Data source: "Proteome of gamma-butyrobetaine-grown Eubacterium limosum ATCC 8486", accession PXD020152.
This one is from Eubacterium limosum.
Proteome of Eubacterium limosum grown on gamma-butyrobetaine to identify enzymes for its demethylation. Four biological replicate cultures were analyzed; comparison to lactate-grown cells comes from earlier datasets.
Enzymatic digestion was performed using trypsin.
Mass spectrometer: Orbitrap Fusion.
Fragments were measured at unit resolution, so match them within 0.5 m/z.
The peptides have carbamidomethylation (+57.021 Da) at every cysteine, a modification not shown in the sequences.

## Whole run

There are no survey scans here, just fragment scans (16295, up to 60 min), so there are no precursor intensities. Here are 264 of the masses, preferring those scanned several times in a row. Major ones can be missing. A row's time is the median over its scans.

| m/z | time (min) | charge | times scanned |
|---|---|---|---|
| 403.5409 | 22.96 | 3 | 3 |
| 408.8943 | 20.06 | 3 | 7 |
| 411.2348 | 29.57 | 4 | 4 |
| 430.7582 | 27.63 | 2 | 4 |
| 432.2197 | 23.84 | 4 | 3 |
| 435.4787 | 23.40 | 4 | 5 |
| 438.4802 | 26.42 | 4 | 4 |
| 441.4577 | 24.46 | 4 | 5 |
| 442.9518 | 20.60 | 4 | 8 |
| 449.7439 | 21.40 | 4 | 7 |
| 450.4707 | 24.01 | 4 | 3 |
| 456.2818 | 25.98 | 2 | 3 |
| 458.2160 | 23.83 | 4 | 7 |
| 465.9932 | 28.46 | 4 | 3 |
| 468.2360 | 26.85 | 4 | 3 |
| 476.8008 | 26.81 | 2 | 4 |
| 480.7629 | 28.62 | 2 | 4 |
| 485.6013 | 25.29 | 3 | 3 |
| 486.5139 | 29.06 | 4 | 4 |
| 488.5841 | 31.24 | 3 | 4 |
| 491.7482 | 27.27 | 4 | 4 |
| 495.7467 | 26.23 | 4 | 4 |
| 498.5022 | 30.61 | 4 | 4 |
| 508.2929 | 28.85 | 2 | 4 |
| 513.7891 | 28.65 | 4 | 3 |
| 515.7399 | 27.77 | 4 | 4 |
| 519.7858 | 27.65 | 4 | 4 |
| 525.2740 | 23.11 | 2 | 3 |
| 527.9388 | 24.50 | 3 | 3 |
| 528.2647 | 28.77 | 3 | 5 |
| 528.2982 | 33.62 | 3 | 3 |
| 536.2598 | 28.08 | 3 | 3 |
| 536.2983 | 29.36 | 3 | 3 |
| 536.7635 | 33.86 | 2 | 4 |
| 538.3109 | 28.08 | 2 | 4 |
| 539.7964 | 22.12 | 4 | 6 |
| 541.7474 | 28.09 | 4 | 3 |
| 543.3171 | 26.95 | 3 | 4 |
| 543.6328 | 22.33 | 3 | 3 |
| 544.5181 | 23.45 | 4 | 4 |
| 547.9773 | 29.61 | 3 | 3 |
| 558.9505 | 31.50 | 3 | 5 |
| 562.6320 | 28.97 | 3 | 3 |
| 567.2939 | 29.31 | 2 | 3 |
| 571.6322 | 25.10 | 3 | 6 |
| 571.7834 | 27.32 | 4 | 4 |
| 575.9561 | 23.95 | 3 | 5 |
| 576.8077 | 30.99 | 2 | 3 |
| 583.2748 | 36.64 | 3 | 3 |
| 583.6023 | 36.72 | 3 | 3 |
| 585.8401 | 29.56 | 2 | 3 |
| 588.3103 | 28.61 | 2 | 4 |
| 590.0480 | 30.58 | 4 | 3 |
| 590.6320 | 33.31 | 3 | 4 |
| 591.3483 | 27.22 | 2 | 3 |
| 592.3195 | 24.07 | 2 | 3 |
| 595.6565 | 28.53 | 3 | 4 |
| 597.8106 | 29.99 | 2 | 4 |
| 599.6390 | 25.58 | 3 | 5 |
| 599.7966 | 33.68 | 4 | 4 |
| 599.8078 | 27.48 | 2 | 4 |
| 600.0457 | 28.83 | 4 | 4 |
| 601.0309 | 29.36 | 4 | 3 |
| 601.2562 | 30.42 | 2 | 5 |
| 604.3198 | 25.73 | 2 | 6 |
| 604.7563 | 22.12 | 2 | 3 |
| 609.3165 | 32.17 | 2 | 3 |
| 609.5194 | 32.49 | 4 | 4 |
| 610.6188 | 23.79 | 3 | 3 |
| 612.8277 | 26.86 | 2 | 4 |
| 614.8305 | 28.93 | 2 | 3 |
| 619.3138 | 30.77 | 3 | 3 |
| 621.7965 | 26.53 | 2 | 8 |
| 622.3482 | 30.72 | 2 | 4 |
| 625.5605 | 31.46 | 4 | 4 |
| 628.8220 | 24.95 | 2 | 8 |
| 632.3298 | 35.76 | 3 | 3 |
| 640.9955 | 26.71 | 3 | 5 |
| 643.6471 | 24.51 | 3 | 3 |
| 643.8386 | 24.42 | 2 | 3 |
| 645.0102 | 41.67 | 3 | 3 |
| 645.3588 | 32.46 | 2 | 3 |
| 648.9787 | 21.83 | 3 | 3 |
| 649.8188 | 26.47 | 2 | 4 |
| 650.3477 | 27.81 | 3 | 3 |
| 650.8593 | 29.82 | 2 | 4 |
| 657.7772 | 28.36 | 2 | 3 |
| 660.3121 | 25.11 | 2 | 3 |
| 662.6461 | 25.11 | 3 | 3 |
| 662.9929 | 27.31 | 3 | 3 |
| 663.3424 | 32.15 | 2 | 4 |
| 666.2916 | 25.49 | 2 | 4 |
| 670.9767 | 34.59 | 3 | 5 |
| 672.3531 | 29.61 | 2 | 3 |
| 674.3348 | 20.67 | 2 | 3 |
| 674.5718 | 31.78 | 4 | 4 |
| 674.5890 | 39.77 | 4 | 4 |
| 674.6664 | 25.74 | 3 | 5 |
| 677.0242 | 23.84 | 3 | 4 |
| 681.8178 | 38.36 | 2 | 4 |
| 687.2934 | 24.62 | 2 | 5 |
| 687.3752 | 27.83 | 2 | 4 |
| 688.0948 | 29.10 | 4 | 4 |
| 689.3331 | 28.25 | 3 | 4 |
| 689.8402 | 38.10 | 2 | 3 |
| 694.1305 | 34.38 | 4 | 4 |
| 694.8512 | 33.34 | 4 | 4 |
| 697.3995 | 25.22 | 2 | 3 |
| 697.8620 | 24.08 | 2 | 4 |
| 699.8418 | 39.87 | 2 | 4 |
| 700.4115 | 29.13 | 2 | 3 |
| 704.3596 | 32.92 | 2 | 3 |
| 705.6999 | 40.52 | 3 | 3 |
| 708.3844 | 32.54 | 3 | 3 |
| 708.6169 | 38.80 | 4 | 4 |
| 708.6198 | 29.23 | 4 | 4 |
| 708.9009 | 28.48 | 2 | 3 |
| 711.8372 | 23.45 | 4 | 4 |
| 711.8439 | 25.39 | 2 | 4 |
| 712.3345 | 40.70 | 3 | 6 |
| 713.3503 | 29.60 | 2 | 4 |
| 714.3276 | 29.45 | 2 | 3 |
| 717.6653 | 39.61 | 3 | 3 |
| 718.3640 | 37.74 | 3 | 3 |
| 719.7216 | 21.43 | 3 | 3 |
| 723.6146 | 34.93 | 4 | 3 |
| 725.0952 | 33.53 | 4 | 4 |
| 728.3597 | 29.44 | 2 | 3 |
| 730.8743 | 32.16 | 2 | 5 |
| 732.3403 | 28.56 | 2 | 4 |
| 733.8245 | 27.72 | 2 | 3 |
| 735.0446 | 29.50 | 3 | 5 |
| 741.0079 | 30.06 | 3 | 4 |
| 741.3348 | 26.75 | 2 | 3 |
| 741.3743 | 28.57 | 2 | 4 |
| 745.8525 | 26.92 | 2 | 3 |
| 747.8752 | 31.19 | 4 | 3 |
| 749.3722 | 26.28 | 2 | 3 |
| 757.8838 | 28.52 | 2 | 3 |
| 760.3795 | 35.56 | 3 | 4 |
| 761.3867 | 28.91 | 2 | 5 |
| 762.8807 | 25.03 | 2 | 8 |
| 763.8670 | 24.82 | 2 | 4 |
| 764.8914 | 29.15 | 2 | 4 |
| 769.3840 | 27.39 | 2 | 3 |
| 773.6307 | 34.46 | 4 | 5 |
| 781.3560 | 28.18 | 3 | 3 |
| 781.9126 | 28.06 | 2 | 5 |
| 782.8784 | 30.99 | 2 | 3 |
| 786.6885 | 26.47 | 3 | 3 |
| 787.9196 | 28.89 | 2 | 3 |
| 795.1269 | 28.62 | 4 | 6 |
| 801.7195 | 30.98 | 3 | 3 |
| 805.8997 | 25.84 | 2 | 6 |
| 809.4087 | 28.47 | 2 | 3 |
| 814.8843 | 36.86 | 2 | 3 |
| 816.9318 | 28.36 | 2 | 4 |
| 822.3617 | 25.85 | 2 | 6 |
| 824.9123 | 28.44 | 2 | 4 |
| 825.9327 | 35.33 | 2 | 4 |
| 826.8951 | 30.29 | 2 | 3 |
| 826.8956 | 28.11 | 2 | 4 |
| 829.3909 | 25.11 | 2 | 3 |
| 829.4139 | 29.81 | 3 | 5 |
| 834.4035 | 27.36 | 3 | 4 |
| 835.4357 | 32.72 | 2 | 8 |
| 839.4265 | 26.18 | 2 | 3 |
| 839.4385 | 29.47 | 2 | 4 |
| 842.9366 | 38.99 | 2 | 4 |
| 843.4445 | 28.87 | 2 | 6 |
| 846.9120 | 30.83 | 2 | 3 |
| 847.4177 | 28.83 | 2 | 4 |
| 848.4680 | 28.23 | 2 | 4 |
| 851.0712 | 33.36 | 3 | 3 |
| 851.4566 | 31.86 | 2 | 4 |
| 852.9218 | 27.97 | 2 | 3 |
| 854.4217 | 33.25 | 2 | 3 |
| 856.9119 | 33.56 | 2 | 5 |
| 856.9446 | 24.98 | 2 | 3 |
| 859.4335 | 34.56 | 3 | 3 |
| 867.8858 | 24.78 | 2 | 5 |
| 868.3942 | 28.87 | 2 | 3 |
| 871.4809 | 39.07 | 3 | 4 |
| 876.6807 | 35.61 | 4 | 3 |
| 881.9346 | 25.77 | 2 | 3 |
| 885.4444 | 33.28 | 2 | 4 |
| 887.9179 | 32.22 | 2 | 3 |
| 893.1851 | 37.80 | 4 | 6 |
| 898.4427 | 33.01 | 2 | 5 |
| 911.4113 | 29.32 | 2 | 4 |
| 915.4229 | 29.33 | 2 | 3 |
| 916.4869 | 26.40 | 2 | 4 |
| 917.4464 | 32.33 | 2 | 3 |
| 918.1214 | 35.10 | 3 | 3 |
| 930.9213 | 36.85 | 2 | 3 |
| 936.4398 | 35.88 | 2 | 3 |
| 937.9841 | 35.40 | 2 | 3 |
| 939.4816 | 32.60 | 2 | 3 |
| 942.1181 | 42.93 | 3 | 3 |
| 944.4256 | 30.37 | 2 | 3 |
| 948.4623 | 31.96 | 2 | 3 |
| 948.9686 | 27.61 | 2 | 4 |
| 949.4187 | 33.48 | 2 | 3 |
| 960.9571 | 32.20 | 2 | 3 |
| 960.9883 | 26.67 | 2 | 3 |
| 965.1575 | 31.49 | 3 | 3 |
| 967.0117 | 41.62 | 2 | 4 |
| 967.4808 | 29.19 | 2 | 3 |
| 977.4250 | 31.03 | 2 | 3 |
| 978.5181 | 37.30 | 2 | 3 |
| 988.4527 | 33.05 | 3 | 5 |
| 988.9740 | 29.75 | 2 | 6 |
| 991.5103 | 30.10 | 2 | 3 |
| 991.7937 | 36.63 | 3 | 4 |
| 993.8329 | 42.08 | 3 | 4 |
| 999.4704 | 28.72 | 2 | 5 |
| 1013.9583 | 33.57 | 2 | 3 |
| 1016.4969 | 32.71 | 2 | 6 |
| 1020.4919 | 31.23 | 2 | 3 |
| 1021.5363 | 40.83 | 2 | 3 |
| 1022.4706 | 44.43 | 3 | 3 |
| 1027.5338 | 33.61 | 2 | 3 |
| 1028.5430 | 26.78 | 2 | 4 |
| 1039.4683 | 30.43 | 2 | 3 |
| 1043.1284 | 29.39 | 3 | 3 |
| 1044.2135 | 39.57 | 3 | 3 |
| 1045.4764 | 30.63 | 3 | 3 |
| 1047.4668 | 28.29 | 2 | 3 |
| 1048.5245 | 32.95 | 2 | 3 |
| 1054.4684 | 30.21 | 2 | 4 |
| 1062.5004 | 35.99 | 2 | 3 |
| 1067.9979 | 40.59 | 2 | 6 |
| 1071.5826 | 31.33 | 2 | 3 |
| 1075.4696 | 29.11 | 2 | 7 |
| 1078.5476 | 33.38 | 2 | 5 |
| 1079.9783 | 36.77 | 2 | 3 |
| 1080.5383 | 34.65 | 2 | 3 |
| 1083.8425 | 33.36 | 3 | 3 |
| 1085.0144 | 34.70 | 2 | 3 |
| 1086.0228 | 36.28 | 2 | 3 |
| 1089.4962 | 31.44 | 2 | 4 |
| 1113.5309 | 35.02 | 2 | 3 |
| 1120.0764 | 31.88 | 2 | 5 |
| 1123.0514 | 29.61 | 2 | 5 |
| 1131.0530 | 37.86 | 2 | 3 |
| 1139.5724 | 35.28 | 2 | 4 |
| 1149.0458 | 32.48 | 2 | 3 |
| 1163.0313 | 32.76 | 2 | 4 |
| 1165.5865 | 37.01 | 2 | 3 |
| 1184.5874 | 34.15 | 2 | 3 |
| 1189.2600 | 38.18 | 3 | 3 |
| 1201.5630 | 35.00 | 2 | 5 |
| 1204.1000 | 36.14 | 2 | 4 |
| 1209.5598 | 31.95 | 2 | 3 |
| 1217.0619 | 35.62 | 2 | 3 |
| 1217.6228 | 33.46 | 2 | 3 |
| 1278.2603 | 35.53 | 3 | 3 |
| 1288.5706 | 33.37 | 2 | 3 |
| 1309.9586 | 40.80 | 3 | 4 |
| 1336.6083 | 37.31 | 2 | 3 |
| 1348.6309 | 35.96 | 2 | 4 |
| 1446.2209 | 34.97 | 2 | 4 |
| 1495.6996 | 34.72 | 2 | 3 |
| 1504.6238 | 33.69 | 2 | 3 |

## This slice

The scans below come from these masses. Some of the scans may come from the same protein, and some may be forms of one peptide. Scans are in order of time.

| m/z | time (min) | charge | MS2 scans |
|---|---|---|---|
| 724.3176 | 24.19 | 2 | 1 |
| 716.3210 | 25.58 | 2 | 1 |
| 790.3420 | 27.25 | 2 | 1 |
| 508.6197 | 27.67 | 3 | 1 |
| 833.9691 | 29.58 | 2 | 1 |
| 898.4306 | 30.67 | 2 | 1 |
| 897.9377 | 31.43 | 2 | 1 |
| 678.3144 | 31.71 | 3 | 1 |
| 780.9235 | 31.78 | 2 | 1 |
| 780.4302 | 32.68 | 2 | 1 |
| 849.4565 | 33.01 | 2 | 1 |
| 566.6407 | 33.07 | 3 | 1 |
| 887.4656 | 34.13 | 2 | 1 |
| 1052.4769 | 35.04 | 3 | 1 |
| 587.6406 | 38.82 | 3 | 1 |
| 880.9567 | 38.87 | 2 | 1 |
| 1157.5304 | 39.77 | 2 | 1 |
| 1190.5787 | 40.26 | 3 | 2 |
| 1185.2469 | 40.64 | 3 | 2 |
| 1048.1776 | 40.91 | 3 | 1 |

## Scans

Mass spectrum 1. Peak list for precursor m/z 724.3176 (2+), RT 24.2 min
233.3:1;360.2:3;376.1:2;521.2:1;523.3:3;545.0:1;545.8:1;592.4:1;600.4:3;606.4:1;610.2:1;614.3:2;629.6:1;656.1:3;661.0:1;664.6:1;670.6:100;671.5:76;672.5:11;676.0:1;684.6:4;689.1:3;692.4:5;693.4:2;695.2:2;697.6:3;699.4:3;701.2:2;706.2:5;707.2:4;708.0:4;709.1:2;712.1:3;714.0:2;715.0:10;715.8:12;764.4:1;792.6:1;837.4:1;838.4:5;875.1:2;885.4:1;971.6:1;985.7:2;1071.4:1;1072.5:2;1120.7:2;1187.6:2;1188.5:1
Peak labels:
  360.2 y3
  523.3 y4
  1072.5 y9
  376.1 b3
  715.0 parent-H2O²⁺
Peptide: M[Oxidation]IDSFNNSYGQR
Est. probability: 0.90
From: Fuculose phosphate aldolase (B2M23_01225, A0AAC9QRC3)

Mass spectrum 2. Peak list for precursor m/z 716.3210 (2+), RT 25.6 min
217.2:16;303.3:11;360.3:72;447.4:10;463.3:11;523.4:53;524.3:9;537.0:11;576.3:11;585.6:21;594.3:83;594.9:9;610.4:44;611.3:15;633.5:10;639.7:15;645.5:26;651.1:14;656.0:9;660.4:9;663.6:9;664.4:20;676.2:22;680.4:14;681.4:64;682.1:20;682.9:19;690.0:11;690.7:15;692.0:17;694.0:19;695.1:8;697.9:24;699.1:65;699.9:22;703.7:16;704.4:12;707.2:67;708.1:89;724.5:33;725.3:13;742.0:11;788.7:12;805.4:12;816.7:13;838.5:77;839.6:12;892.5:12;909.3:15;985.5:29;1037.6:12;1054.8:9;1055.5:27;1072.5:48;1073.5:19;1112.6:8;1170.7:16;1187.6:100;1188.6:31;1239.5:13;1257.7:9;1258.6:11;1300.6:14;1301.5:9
Peak labels:
  303.3 y2
  523.4 y4
  610.4 y5
  724.5 y6
  838.5 y7
  985.5 y8
  1072.5 y9
  537.0 y9²⁺
  1187.6 y10
  1300.6 y11
  651.1 y11²⁺
  594.3 b5
  909.3 b8
  1257.7 b11
  576.3 b5-H2O
  805.4 b7-NH3
  892.5 b8-NH3
  1112.6 b10-NH3
  1239.5 b11-H2O
  217.2 a2
  680.4 a6
  360.3 y3 or b3
  1055.5 b9-NH3 or y9-NH3
  707.2 parent-H2O²⁺
  524.3 y4 isotope
  611.3 y5 isotope
  839.6 y7 isotope
  1073.5 y9 isotope
  1188.6 y10 isotope
  1301.5 y11 isotope
Peptide: MIDSFNNSYGQR
Est. probability: 0.99
From: Fuculose phosphate aldolase (B2M23_01225, A0AAC9QRC3)

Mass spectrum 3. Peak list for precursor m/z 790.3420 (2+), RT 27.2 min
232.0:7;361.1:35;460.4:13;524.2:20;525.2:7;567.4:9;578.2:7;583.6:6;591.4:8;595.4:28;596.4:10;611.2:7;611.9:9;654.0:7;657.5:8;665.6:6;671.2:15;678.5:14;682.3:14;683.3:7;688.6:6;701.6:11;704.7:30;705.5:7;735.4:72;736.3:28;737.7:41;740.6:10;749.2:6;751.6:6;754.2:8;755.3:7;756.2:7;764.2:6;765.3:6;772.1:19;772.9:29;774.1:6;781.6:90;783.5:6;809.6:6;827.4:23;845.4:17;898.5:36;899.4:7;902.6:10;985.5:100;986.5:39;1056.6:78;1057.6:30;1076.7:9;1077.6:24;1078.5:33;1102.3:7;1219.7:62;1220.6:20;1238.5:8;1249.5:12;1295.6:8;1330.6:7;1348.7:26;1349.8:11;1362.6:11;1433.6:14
Peak labels:
  460.4 y4
  591.4 y5
  678.5 y6
  735.4 y7
  898.5 y8
  985.5 y9
  1056.6 y10
  1219.7 y11
  1348.7 y12
  232.0 b2
  361.1 b3
  524.2 b4
  595.4 b5
  682.3 b6
  845.4 b7
  1249.5 b11
  1362.6 b12
  1433.6 b13
  1330.6 y12-H2O
  701.6 y13-H2O²⁺
  578.2 b5-NH3
  827.4 b7-H2O
  567.4 a5
  781.6 parent-H2O²⁺
  525.2 b4 isotope
  596.4 b5 isotope
  683.3 b6 isotope
  736.3 y7 isotope
  899.4 y8 isotope
  986.5 y9 isotope
  1057.6 y10 isotope
  1220.6 y11 isotope
  1349.8 y12 isotope
Peptide: CAEYASYGSMELAK
Est. probability: 0.99
From: Fuculose phosphate aldolase (B2M23_01225, A0AAC9QRC3)

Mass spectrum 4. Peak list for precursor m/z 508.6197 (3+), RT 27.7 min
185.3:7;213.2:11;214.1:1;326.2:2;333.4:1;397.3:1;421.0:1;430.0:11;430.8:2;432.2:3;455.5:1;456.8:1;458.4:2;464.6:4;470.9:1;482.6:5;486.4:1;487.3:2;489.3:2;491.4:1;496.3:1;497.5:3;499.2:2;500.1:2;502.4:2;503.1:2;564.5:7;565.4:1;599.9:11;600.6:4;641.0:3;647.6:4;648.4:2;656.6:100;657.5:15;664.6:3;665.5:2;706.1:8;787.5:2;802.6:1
Peak labels:
  432.2 y4
  464.6 y9²⁺
  564.5 y11²⁺
  599.9 y12²⁺
  656.6 y13²⁺
  706.1 y14²⁺
  213.2 b2
  326.2 b3
  185.3 a2
Peptide: IVLATVSGDVHDIGK
Est. probability: 0.99
From: Methionine synthase (B2M23_08240, A0AAC9W2B6)

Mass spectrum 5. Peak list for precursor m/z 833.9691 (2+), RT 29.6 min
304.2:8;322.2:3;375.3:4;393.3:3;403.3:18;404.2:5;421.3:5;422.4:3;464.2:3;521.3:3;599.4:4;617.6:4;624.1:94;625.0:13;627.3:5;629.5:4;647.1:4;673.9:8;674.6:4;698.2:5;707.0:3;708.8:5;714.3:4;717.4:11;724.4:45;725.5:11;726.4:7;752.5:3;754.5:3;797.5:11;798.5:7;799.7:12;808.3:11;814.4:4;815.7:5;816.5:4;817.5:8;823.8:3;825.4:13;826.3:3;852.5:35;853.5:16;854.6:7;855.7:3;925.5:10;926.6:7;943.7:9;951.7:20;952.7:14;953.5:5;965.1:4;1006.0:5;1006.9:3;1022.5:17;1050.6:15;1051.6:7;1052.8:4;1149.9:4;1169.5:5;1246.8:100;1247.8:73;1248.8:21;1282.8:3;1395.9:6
Peak labels:
  627.3 y6
  724.4 y7
  852.5 y8
  951.7 y9
  1050.6 y10
  1149.9 y11
  1246.8 y12
  624.1 y12²⁺
  717.4 y14²⁺
  752.5 y15²⁺
  322.2 b3
  421.3 b4
  617.6 b6
  815.7 b8
  943.7 b9
  1282.8 b13
  1395.9 b14
  304.2 b3-H2O
  403.3 b4-H2O
  599.4 b6-H2O
  797.5 b8-H2O
  925.5 b9-H2O
  1022.5 b10-H2O
  393.3 a4
  404.2 b4-H2O isotope
  725.5 y7 isotope
  798.5 b8-H2O isotope
  853.5 y8 isotope
  952.7 y9 isotope
  1051.6 y10 isotope
  1247.8 y12 isotope
Peptide: YASVPVVVQPNAGLPR
Est. probability: 0.99
From: Methionine synthase (B2M23_08240, A0AAC9W2B6)

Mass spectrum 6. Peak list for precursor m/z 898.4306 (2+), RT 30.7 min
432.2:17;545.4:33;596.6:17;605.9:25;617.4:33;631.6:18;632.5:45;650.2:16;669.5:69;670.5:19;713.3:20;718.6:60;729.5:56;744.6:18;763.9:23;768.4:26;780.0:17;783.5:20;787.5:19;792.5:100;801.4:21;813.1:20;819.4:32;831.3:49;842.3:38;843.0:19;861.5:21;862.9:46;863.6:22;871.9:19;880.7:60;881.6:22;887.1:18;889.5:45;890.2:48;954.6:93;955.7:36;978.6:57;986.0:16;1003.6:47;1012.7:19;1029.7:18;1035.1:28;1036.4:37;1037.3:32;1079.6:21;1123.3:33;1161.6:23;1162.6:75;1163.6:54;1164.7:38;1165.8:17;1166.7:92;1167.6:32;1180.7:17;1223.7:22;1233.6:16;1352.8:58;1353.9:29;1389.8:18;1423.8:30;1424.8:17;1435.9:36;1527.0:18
Peak labels:
  432.2 y4
  545.4 y5
  787.5 y7
  1003.6 y9
  1166.7 y10
  1352.8 y12
  1423.8 y13
  792.5 y14²⁺
  842.3 y15²⁺
  1435.9 b13
  783.5 y14-H2O²⁺
  1233.6 b11-H2O
  1223.7 a11
  889.5 parent-H2O²⁺
  1167.6 y10 isotope
  1353.9 y12 isotope
  1424.8 y13 isotope
Peptide: IVCAN[Deamidated]AYTDELIADAR
Est. probability: 0.95
From: Flavodoxin family protein (B2M23_14270, A0AAC9QYE1)

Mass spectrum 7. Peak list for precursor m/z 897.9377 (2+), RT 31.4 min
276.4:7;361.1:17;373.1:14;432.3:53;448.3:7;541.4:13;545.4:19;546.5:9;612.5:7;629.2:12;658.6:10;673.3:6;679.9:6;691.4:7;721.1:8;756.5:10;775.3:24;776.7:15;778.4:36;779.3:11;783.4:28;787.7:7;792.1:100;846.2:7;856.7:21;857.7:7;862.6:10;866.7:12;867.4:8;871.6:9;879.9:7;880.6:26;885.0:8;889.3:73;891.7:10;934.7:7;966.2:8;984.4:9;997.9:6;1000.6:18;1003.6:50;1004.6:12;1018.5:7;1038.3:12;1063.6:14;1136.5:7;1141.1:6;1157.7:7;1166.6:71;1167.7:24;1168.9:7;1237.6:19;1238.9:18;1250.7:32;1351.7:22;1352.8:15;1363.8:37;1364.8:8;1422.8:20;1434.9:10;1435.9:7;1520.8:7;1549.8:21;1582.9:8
Relative to scan 6, this peptide measures about 0.99 Da lighter. Shared peaks include scan 6's y4, y5, y7, y9, y10 and y14²⁺.
Peak labels:
  361.1 y3
  432.3 y4
  545.4 y5
  658.6 y6
  787.7 y7
  1003.6 y9
  1166.6 y10
  1237.6 y11
  1351.7 y12
  1422.8 y13
  1582.9 y14
  792.1 y14²⁺
  373.1 b3
  629.2 b6
  1250.7 b11
  1363.8 b12
  1434.9 b13
  1549.8 b14
  541.4 b5-NH3
  612.5 b6-NH3
  775.3 b7-NH3
  889.3 parent-H2O²⁺
  546.5 y5 isotope
  1004.6 y9 isotope
  1167.7 y10 isotope
  1352.8 y12 isotope
  1364.8 b12 isotope
  1435.9 b13 isotope
Peptide: IVCANAYTDELIADAR
Est. probability: 0.99
From: Flavodoxin family protein (B2M23_14270, A0AAC9QYE1)

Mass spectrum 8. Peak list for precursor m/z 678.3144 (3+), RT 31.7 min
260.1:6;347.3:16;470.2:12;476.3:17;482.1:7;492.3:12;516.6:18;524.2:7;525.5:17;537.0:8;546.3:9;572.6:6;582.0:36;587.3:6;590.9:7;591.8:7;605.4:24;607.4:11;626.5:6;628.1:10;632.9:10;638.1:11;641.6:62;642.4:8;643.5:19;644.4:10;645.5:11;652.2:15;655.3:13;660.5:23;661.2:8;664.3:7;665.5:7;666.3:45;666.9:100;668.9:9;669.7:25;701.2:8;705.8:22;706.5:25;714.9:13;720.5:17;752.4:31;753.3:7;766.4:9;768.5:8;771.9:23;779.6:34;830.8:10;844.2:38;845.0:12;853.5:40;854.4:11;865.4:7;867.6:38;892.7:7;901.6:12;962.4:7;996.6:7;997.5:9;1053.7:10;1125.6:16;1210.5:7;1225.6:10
Peak labels:
  347.3 y3
  476.3 y4
  605.4 y5
  752.4 y6
  853.5 y7
  482.1 b9²⁺
  525.5 b10²⁺
  590.9 b11²⁺
  641.6 b12²⁺
  714.9 b13²⁺
  779.6 b14²⁺
  844.2 b15²⁺
  901.6 b16²⁺
  587.3 y5-H2O
  668.9 y12-H2O²⁺
  516.6 b10-H2O²⁺
  582.0 b11-H2O²⁺
  892.7 b16-H2O²⁺
  753.3 y6 isotope
  854.4 y7 isotope
Peptide: EHSDLPVIASMTFEEN[Deamidated]GR
Est. probability: 0.98
From: Methionine synthase (B2M23_08240, A0AAC9W2B6)

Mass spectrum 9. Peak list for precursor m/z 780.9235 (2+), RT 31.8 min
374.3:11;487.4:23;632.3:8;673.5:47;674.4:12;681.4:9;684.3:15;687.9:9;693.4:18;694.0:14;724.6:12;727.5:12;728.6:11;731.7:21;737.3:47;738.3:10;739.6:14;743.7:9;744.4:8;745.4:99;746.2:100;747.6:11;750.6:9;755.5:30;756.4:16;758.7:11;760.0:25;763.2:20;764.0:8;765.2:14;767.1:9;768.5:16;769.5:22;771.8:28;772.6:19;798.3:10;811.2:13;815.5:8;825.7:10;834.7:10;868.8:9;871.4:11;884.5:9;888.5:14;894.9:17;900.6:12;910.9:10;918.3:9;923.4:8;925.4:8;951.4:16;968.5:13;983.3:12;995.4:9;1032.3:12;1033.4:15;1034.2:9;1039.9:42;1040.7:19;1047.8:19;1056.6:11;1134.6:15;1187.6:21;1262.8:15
Peak labels:
  374.3 y3
  487.4 y4
  673.5 y6
  900.6 y8
  1047.8 y9
  1134.6 y10
  1262.8 y11
  681.4 y12²⁺
  888.5 b9
  1187.6 b12
  769.5 y7-NH3
  871.4 b9-NH3
  1056.6 b11-H2O
  674.4 y6 isotope
Peptide: GAAVQSFNLN[Deamidated]ALNIK
Est. probability: 0.95
From: Flavodoxin family protein (B2M23_14270, A0AAC9QYE1)

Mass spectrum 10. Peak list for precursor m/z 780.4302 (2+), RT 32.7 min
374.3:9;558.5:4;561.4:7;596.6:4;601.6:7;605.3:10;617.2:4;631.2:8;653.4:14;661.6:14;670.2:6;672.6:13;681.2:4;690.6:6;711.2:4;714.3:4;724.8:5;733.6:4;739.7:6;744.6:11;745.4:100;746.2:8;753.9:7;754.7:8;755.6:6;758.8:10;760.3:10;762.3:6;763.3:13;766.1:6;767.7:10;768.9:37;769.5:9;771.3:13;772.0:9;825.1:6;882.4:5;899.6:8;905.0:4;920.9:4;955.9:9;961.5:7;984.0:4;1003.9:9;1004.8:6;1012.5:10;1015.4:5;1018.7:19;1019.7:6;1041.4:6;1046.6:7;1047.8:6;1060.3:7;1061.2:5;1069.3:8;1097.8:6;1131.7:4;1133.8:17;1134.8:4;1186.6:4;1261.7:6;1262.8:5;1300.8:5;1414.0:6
Peak labels:
  374.3 y3
  558.5 y5
  672.6 y6
  899.6 y8
  1046.6 y9
  1133.8 y10
  1261.7 y11
  681.2 y12²⁺
  661.6 b7
  1186.6 b12
  1300.8 b13
  1134.8 y10 isotope
  1262.8 y11 isotope
Peptide: GAAVQSFNLNALNIK
Est. probability: 0.99
From: Flavodoxin family protein (B2M23_14270, A0AAC9QYE1)

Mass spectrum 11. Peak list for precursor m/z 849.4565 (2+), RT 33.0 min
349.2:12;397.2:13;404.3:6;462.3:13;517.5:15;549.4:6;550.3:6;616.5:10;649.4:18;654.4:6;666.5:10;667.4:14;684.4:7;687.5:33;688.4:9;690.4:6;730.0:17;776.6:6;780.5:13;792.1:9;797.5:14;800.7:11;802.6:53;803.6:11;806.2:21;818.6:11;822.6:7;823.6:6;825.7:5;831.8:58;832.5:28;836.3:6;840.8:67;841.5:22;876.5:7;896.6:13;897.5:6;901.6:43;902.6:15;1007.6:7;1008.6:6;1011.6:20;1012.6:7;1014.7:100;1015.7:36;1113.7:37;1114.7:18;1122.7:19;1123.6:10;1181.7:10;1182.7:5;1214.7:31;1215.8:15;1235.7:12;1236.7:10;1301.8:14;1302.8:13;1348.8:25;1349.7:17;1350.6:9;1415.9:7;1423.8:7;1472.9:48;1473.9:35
Peak labels:
  404.3 y4
  517.5 y5
  616.5 y6
  687.5 y7
  802.6 y8
  901.6 y9
  1014.7 y10
  1113.7 y11
  1214.7 y12
  1301.8 y13
  1415.9 y14
  1472.9 y15
  397.2 b4
  684.4 b7
  797.5 b8
  896.6 b9
  1011.6 b10
  1181.7 b12
  1423.8 b14
  792.1 y16-H2O²⁺
  666.5 b7-H2O
  667.4 b7-NH3
  780.5 b8-NH3
  840.8 parent-H2O²⁺
  688.4 y7 isotope
  803.6 y8 isotope
  897.5 b9 isotope
  902.6 y9 isotope
  1012.6 b10 isotope
  1015.7 y10 isotope
  1114.7 y11 isotope
  1182.7 b12 isotope
  1215.8 y12 isotope
  1302.8 y13 isotope
  1473.9 y15 isotope
Peptide: PQGNSTVLVDAVLEGAK
Est. probability: 0.99
From: Flavodoxin family protein (B2M23_14270, A0AAC9QYE1)

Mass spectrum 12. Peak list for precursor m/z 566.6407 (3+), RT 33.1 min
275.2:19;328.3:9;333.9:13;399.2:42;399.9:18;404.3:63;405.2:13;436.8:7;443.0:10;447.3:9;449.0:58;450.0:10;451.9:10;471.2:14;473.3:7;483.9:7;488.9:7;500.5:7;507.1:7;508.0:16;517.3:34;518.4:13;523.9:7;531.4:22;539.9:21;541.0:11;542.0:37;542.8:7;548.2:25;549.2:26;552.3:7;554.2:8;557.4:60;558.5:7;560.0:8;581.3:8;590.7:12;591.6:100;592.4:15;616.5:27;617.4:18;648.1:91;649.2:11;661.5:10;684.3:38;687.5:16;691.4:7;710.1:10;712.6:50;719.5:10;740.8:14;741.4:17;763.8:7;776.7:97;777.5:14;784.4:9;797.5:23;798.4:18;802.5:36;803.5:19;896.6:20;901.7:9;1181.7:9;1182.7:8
Same neutral mass as scan 11, in a different charge state and at about the same time. Shared peaks include scan 11's b8, b9, b12, y4, y5, y6, y7 and y8.
Peak labels:
  275.2 y3
  404.3 y4
  517.3 y5
  616.5 y6
  687.5 y7
  802.5 y8
  508.0 y10²⁺
  557.4 y11²⁺
  684.3 b7
  797.5 b8
  399.2 b8²⁺
  896.6 b9
  449.0 b9²⁺
  542.0 b11²⁺
  1181.7 b12
  591.6 b12²⁺
  648.1 b13²⁺
  712.6 b14²⁺
  776.7 b16²⁺
  405.2 y4 isotope
  518.4 y5 isotope
  803.5 y8 isotope
  1182.7 b12 isotope
Peptide: PQGNSTVLVDAVLEGAK
Est. probability: 0.99
From: Flavodoxin family protein (B2M23_14270, A0AAC9QYE1)

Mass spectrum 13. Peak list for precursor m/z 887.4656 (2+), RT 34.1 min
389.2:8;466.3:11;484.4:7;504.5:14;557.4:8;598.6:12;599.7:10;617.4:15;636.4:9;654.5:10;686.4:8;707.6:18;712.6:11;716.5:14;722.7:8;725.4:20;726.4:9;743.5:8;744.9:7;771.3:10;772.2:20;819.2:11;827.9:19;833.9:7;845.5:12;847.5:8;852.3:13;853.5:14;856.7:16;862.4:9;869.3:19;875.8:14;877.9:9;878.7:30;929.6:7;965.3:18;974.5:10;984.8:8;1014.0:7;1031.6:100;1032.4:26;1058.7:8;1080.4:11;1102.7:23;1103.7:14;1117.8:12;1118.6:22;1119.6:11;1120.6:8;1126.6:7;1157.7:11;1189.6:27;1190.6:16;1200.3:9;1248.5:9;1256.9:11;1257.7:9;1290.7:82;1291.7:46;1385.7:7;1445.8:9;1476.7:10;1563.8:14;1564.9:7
Peak labels:
  389.2 y3
  617.4 y5
  716.5 y6
  845.5 y7
  974.5 y8
  1031.6 y9
  1102.7 y10
  1189.6 y11
  1290.7 y12
  1476.7 y14
  1563.8 y15
  484.4 b5
  743.5 b8
  929.6 b10
  1058.7 b11
  1157.7 b12
  1385.7 b14
  686.4 y13-H2O²⁺
  466.3 b5-H2O
  725.4 b8-H2O
  557.4 a6
  878.7 parent-H2O²⁺
  726.4 b8-H2O isotope
  1032.4 y9 isotope
  1103.7 y10 isotope
  1190.6 y11 isotope
  1291.7 y12 isotope
  1564.9 y15 isotope
Peptide: PISSVTSAGEEVLDTIR
Est. probability: 0.99
From: Methyltransferase-II (A0A191T864)

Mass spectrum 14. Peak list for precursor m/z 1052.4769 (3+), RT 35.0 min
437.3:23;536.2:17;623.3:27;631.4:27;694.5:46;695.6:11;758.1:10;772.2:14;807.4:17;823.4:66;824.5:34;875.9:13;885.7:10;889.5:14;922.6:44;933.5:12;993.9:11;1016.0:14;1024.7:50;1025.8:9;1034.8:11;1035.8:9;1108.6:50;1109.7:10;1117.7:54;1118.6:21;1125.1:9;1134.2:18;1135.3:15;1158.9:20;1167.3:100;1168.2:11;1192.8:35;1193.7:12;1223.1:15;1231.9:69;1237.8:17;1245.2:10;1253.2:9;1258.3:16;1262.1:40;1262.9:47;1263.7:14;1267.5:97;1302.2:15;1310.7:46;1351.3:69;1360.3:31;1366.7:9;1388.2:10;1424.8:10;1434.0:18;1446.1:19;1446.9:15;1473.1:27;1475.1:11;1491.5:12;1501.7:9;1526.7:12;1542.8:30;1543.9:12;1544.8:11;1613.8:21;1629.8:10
Peak labels:
  437.3 y3
  536.2 y4
  623.3 y5
  694.5 y6
  823.4 y7
  922.6 y8
  1108.6 y10
  1366.7 y12
  1526.7 y13
  1613.8 y14
  807.4 y14²⁺
  885.7 y16²⁺
  1134.2 y21²⁺
  889.5 b7
  772.2 b14²⁺
  1629.8 b15
  1024.7 b18²⁺
  1117.7 b20²⁺
  1167.3 b21²⁺
  1231.9 b22²⁺
  1267.5 b23²⁺
  1310.7 b24²⁺
  1360.3 b25²⁺
  1434.0 b26²⁺
  1491.5 b27²⁺
  1125.1 y21-H2O²⁺
  1258.3 b23-H2O²⁺
  1351.3 b25-H2O²⁺
  1424.8 b26-H2O²⁺
  1542.8 b14 or y27²⁺
  695.6 y6 isotope
  824.5 y7 isotope
  1109.7 y10 isotope
Peptide: ALYMHCLPADITGVSCEEGEVEASVFDR
Est. probability: 0.99
From: Knotted carbamoyltransferase YgeW (ygeW, A0AAC9W4S8)

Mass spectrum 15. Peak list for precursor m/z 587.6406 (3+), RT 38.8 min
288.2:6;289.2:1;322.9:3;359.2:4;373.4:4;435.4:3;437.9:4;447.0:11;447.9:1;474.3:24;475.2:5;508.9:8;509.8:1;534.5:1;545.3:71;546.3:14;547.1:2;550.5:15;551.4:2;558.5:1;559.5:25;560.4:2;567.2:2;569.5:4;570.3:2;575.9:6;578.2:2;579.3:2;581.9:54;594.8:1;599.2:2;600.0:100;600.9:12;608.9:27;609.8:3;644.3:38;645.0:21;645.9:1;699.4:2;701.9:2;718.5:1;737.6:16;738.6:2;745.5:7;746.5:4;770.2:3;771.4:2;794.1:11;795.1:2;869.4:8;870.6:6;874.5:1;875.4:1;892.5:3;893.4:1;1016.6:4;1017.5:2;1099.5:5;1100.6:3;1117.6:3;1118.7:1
Peak labels:
  288.2 y2
  359.2 y3
  474.3 y4
  545.3 y5
  644.3 y6
  322.9 y6²⁺
  745.5 y7
  373.4 y7²⁺
  892.5 y8
  447.0 y8²⁺
  570.3 b5
  770.2 b7
  869.4 b8
  435.4 b8²⁺
  1016.6 b9
  508.9 b9²⁺
  1117.6 b10
  559.5 b10²⁺
  608.9 b11²⁺
  737.6 b14²⁺
  794.1 b15²⁺
  437.9 y8-H2O²⁺
  1099.5 b10-H2O
  550.5 b10-H2O²⁺
  600.0 b11-H2O²⁺
  581.9 parent-H2O³⁺
  475.2 y4 isotope
  546.3 y5 isotope
  746.5 y7 isotope
  771.4 b7 isotope
  893.4 y8 isotope
  1017.5 b9 isotope
  1100.6 b10-H2O isotope
  1118.7 b10 isotope
Peptide: TPEELEAVFTVADALR
Est. probability: 0.99
From: Knotted carbamoyltransferase YgeW (ygeW, A0AAC9W4S8)

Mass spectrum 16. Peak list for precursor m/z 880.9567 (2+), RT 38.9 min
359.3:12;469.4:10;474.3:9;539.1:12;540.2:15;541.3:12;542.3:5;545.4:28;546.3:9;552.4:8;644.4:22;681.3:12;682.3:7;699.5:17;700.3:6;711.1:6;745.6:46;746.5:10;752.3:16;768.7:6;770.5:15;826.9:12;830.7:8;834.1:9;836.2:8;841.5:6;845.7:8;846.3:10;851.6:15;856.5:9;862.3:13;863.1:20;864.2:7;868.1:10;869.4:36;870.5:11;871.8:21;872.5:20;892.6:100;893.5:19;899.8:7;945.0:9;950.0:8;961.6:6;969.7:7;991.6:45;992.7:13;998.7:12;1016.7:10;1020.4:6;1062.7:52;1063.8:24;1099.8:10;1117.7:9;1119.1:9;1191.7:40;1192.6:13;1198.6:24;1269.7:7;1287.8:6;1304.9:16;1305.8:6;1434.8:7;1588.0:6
Same neutral mass as scan 15, in a different charge state and at about the same time. Shared peaks include scan 15's b9, b10, y3, y4, y5, y6, y7 and y8.
Peak labels:
  359.3 y3
  474.3 y4
  545.4 y5
  644.4 y6
  745.6 y7
  892.6 y8
  991.6 y9
  1062.7 y10
  1191.7 y11
  1304.9 y12
  830.7 y15²⁺
  699.5 b6
  770.5 b7
  869.4 b8
  1016.7 b9
  1117.7 b10
  552.4 b5-H2O
  752.3 b7-H2O
  851.6 b8-H2O
  1198.6 b11-H2O
  1269.7 b12-H2O
  841.5 a8
  546.3 y5 isotope
  700.3 b6 isotope
  746.5 y7 isotope
  870.5 b8 isotope
  893.5 y8 isotope
  992.7 y9 isotope
  1063.8 y10 isotope
  1192.6 y11 isotope
  1305.8 y12 isotope
Peptide: TPEELEAVFTVADALR
Est. probability: 0.99
From: Knotted carbamoyltransferase YgeW (ygeW, A0AAC9W4S8)

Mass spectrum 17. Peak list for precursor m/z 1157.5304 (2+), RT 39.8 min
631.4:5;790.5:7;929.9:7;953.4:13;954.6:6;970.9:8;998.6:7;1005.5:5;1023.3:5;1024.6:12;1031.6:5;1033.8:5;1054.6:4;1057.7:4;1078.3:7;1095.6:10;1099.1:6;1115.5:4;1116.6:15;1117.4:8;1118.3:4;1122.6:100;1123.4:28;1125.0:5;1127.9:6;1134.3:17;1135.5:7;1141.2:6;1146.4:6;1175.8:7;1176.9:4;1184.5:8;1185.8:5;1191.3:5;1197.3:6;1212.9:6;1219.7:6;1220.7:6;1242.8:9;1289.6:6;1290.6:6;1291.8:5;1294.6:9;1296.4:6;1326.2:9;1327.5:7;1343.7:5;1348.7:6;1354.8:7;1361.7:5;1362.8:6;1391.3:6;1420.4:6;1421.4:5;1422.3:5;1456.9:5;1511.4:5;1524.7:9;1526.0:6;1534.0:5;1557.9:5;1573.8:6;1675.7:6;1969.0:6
Peak labels:
  790.5 y7
  953.4 y8
  1024.6 y9
  1095.6 y10
  1242.8 y11
  1573.8 y14
  1219.7 b10
  1290.6 b11
  1361.7 b12
  1524.7 b13
  1969.0 b17
  1354.8 y12-NH3
  1054.6 b9-H2O
  1343.7 b12-H2O
  954.6 y8 isotope
  1291.8 b11 isotope
Peptide: TFYDITSDEFAAYMAEIAQK
Est. probability: 0.90
From: Methionine synthase (B2M23_08240, A0AAC9W2B6)

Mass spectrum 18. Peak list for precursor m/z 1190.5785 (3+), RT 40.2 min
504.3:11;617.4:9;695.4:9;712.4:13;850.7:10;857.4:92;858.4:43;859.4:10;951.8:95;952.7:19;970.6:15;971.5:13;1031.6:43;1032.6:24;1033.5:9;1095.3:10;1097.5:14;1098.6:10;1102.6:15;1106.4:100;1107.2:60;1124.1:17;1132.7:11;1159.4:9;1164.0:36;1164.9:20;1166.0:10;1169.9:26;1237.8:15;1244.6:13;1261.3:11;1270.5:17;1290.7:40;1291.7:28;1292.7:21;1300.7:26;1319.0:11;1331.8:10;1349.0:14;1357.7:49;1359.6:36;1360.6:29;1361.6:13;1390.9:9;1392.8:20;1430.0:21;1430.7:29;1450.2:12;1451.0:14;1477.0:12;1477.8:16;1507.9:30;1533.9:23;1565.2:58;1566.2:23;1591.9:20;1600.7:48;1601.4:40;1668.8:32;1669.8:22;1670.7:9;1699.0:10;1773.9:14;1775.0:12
Against scan 13, the neutral mass is about 1795.80 Da heavier. Recurring here: scan 13's y5, y9, y10 and y12.
Peak labels:
  504.3 y4
  617.4 y5
  1031.6 y9
  1102.6 y10
  1290.7 y12
  695.4 y13²⁺
  1773.9 y17
  951.8 y18²⁺
  1106.4 y21²⁺
  1164.0 y22²⁺
  1319.0 y24²⁺
  1450.2 y26²⁺
  1565.2 y28²⁺
  1600.7 y29²⁺
  1124.1 y31³⁺
  1097.5 b10
  1244.6 b11
  1359.6 b12
  1668.8 b15
  1270.5 b24²⁺
  1533.9 b29²⁺
  1261.3 b24-H2O²⁺
  1477.0 y14 or b28²⁺
  1032.6 y9 isotope
  1098.6 b10 isotope
  1291.7 y12 isotope
  1360.6 b12 isotope
  1669.8 b15 isotope
  1775.0 y17 isotope
Peptide: AEGIADDDM[Oxidation]YFDPLVKPISSVTSAGEEVLDTIR
Est. probability: 0.99
From: Methyltransferase-II (A0A191T864)

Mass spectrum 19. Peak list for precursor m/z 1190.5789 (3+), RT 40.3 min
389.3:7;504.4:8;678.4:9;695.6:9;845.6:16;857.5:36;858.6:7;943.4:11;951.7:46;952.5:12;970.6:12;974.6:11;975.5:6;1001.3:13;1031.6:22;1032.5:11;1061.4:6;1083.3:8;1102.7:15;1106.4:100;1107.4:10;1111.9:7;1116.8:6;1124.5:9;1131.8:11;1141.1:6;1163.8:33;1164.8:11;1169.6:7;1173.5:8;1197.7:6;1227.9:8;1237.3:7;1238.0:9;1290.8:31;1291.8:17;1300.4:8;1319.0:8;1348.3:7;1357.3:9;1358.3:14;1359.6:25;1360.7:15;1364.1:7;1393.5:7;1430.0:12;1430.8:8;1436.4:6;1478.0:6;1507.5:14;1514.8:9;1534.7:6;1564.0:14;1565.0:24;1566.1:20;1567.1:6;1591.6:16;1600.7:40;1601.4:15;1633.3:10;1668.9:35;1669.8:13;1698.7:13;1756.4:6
Same precursor as scan 18 and at about the same time. Shared peaks include that scan's y12, y13²⁺, y18²⁺, y21²⁺, y22²⁺, y24²⁺, y28²⁺ and y29²⁺.
Peak labels:
  389.3 y3
  504.4 y4
  845.6 y7
  974.6 y8
  1031.6 y9
  1102.7 y10
  1290.8 y12
  695.6 y13²⁺
  1564.0 y15
  951.7 y18²⁺
  1001.3 y19²⁺
  1106.4 y21²⁺
  1163.8 y22²⁺
  1237.3 y23²⁺
  1319.0 y24²⁺
  1507.5 y27²⁺
  1565.0 y28²⁺
  1600.7 y29²⁺
  1359.6 b12
  1668.9 b15
  1698.7 b32²⁺
  1131.8 b21-H2O²⁺
  1591.6 b30²⁺ or y29-H2O²⁺
  975.5 y8 isotope
  1032.5 y9 isotope
  1291.8 y12 isotope
  1360.7 b12 isotope
  1669.8 b15 isotope
Peptide: AEGIADDDM[Oxidation]YFDPLVKPISSVTSAGEEVLDTIR
Est. probability: 0.99
From: Methyltransferase-II (A0A191T864)

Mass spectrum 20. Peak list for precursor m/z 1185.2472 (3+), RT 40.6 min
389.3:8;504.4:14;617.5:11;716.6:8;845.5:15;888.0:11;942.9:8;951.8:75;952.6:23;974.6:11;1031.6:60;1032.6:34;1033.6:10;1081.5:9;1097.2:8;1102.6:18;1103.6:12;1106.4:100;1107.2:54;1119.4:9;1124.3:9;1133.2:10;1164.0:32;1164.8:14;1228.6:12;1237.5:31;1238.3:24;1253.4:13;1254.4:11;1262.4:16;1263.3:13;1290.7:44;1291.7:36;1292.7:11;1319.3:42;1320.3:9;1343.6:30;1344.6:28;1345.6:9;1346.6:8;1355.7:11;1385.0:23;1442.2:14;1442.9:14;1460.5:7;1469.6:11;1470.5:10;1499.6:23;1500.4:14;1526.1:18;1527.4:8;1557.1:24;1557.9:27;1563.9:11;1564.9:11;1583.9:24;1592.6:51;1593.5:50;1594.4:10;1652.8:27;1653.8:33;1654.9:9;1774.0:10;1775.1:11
Against scan 18, this peptide measures about 15.99 Da lighter. Recurring here: scan 18's y5, y9, y10, y12, y17, y18²⁺, y21²⁺ and y22²⁺. Moved by the same mass, divided by the ion's charge: scan 18's b10 to 1081.5, b12 to 1343.6, b15 to 1652.8, b24²⁺ to 1262.4, b29²⁺ to 1526.1.
Peak labels:
  389.3 y3
  504.4 y4
  617.5 y5
  716.6 y6
  845.5 y7
  974.6 y8
  1031.6 y9
  1102.6 y10
  1290.7 y12
  1563.9 y15
  1774.0 y17
  888.0 y17²⁺
  951.8 y18²⁺
  1106.4 y21²⁺
  1164.0 y22²⁺
  1237.5 y23²⁺
  1442.2 y26²⁺
  1499.6 y27²⁺
  1557.1 y28²⁺
  1592.6 y29²⁺
  1081.5 b10
  1343.6 b12
  1652.8 b15
  1262.4 b24²⁺
  1469.6 b28²⁺
  1526.1 b29²⁺
  1097.2 y21-H2O²⁺
  1253.4 b24-H2O²⁺
  1460.5 b28-H2O²⁺
  1032.6 y9 isotope
  1103.6 y10 isotope
  1291.7 y12 isotope
  1344.6 b12 isotope
  1564.9 y15 isotope
  1653.8 b15 isotope
  1775.1 y17 isotope
Peptide: AEGIADDDMYFDPLVKPISSVTSAGEEVLDTIR
Est. probability: 0.99
From: Methyltransferase-II (A0A191T864)

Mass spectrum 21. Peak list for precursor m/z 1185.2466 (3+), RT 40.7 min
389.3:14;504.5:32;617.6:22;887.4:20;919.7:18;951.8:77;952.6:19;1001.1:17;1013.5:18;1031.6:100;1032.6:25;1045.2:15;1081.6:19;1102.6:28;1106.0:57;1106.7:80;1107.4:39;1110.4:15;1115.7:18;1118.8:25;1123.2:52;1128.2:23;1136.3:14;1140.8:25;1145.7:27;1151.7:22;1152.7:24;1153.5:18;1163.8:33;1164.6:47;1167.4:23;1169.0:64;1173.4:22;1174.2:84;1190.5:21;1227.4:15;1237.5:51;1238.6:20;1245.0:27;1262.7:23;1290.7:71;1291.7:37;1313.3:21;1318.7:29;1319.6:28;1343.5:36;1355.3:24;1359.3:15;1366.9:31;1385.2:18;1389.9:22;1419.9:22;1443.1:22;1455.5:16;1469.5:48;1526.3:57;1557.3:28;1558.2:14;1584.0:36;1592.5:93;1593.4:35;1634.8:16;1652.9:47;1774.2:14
The same precursor as scan 20 and at about the same time. Shared peaks include scan 20's y9, y10, y12, y18²⁺, y21²⁺, y22²⁺, y23²⁺ and y29²⁺.
Peak labels:
  389.3 y3
  504.5 y4
  617.6 y5
  1031.6 y9
  1102.6 y10
  1290.7 y12
  1389.9 y13
  887.4 y17²⁺
  951.8 y18²⁺
  1001.1 y19²⁺
  1106.0 y21²⁺
  1163.8 y22²⁺
  1237.5 y23²⁺
  1318.7 y24²⁺
  1592.5 y29²⁺
  1118.8 y31³⁺
  1081.6 b10
  1343.5 b12
  1652.9 b15
  1355.3 b26²⁺
  1419.9 b27²⁺
  1469.5 b28²⁺
  1634.8 b15-H2O
  1174.2 b22-H2O²⁺
  1032.6 y9 isotope
  1291.7 y12 isotope
Peptide: AEGIADDDMYFDPLVKPISSVTSAGEEVLDTIR
Est. probability: 0.99
From: Methyltransferase-II (A0A191T864)

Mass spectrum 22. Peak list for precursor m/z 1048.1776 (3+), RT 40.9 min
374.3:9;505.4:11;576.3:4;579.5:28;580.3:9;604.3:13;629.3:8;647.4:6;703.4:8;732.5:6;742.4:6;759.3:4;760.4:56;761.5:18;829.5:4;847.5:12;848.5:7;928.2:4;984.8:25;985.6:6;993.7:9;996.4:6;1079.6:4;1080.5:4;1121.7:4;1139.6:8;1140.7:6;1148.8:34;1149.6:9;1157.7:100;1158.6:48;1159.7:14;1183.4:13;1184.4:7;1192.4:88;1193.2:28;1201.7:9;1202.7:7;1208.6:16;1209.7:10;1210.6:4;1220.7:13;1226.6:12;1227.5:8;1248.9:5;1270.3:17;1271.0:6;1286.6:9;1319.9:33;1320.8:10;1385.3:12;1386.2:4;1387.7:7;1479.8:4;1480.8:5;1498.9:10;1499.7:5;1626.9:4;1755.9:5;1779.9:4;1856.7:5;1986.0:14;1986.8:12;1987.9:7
Peak labels:
  374.3 y3
  505.4 y4
  604.3 y5
  703.4 y6
  1157.7 y10
  579.5 y10²⁺
  1286.6 y11
  1387.7 y12
  1148.8 y20²⁺
  1192.4 y21²⁺
  1248.9 y22²⁺
  576.3 b5
  647.4 b6
  760.4 b7
  847.5 b8
  1201.7 b12
  1479.8 b14
  1626.9 b15
  1755.9 b16
  1986.0 b18
  993.7 b18²⁺
  1220.7 b22²⁺
  1270.3 b23²⁺
  1319.9 b24²⁺
  1385.3 b25²⁺
  629.3 b6-H2O
  742.4 b7-H2O
  829.5 b8-H2O
  732.5 a7
  761.5 b7 isotope
  848.5 b8 isotope
  1158.6 y10 isotope
  1202.7 b12 isotope
  1480.8 b14 isotope
  1986.8 b18 isotope
Peptide: EEGLFAISPSGIDYFETEPEDIVVMNLK
Est. probability: 0.99
From: Fuculose phosphate aldolase (B2M23_01225, A0AAC9QRC3)

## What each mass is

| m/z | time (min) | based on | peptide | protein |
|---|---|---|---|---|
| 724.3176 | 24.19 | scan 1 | M[Oxidation]IDSFNNSYGQR | Fuculose phosphate aldolase (A0AAC9QRC3) |
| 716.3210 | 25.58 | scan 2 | MIDSFNNSYGQR | Fuculose phosphate aldolase (A0AAC9QRC3) |
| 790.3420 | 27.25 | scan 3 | CAEYASYGSMELAK | Fuculose phosphate aldolase (A0AAC9QRC3) |
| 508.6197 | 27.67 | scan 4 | IVLATVSGDVHDIGK | Methionine synthase (A0AAC9W2B6) |
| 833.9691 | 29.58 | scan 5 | YASVPVVVQPNAGLPR | Methionine synthase (A0AAC9W2B6) |
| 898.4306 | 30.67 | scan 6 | IVCAN[Deamidated]AYTDELIADAR | Flavodoxin family protein (A0AAC9QYE1) |
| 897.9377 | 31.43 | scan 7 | IVCANAYTDELIADAR | Flavodoxin family protein (A0AAC9QYE1) |
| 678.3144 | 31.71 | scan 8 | EHSDLPVIASMTFEEN[Deamidated]GR | Methionine synthase (A0AAC9W2B6) |
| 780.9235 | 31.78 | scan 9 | GAAVQSFNLN[Deamidated]ALNIK | Flavodoxin family protein (A0AAC9QYE1) |
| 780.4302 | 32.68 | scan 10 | GAAVQSFNLNALNIK | Flavodoxin family protein (A0AAC9QYE1) |
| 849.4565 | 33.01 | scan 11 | PQGNSTVLVDAVLEGAK | Flavodoxin family protein (A0AAC9QYE1) |
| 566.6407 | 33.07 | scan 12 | PQGNSTVLVDAVLEGAK | Flavodoxin family protein (A0AAC9QYE1) |
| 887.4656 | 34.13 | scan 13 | PISSVTSAGEEVLDTIR | Methyltransferase-II (A0A191T864) |
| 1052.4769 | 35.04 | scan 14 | ALYMHCLPADITGVSCEEGEVEASVFDR | ygeW |
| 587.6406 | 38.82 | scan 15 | TPEELEAVFTVADALR | ygeW |
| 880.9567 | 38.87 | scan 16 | TPEELEAVFTVADALR | ygeW |
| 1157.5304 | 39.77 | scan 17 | TFYDITSDEFAAYMAEIAQK | Methionine synthase (A0AAC9W2B6) |
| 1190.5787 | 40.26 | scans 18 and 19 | AEGIADDDM[Oxidation]YFDPLVKPISSVTSAGEEVLDTIR | Methyltransferase-II (A0A191T864) |
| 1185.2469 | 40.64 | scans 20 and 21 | AEGIADDDMYFDPLVKPISSVTSAGEEVLDTIR | Methyltransferase-II (A0A191T864) |
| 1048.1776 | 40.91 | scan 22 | EEGLFAISPSGIDYFETEPEDIVVMNLK | Fuculose phosphate aldolase (A0AAC9QRC3) |

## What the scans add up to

- Scans 1, 2, 3 and 22: 3 peptides of Fuculose phosphate aldolase (B2M23_01225, A0AAC9QRC3). These scans cover residues 36-63, 127-140 and 203-214 of its 220 residues.
- Scans 4, 5, 8 and 17: 4 peptides of Methionine synthase (B2M23_08240, A0AAC9W2B6). These scans cover residues 158-175, 218-233, 239-258 and 673-687 of its 791 residues.
- Scans 6, 7, 9, 10, 11 and 12: 3 peptides of Flavodoxin family protein (B2M23_14270, A0AAC9QYE1). These scans cover residues 12-28, 31-45 and 160-175 of its 183 residues.
- Scans 13, 18, 19, 20 and 21: 2 peptides of Methyltransferase-II (A0A191T864). These scans cover residues 151-183 of its 271 residues.
- Scans 14, 15 and 16: 2 peptides of Knotted carbamoyltransferase YgeW (ygeW, A0AAC9W4S8). These scans cover residues 32-47 and 326-353 of its 399 residues.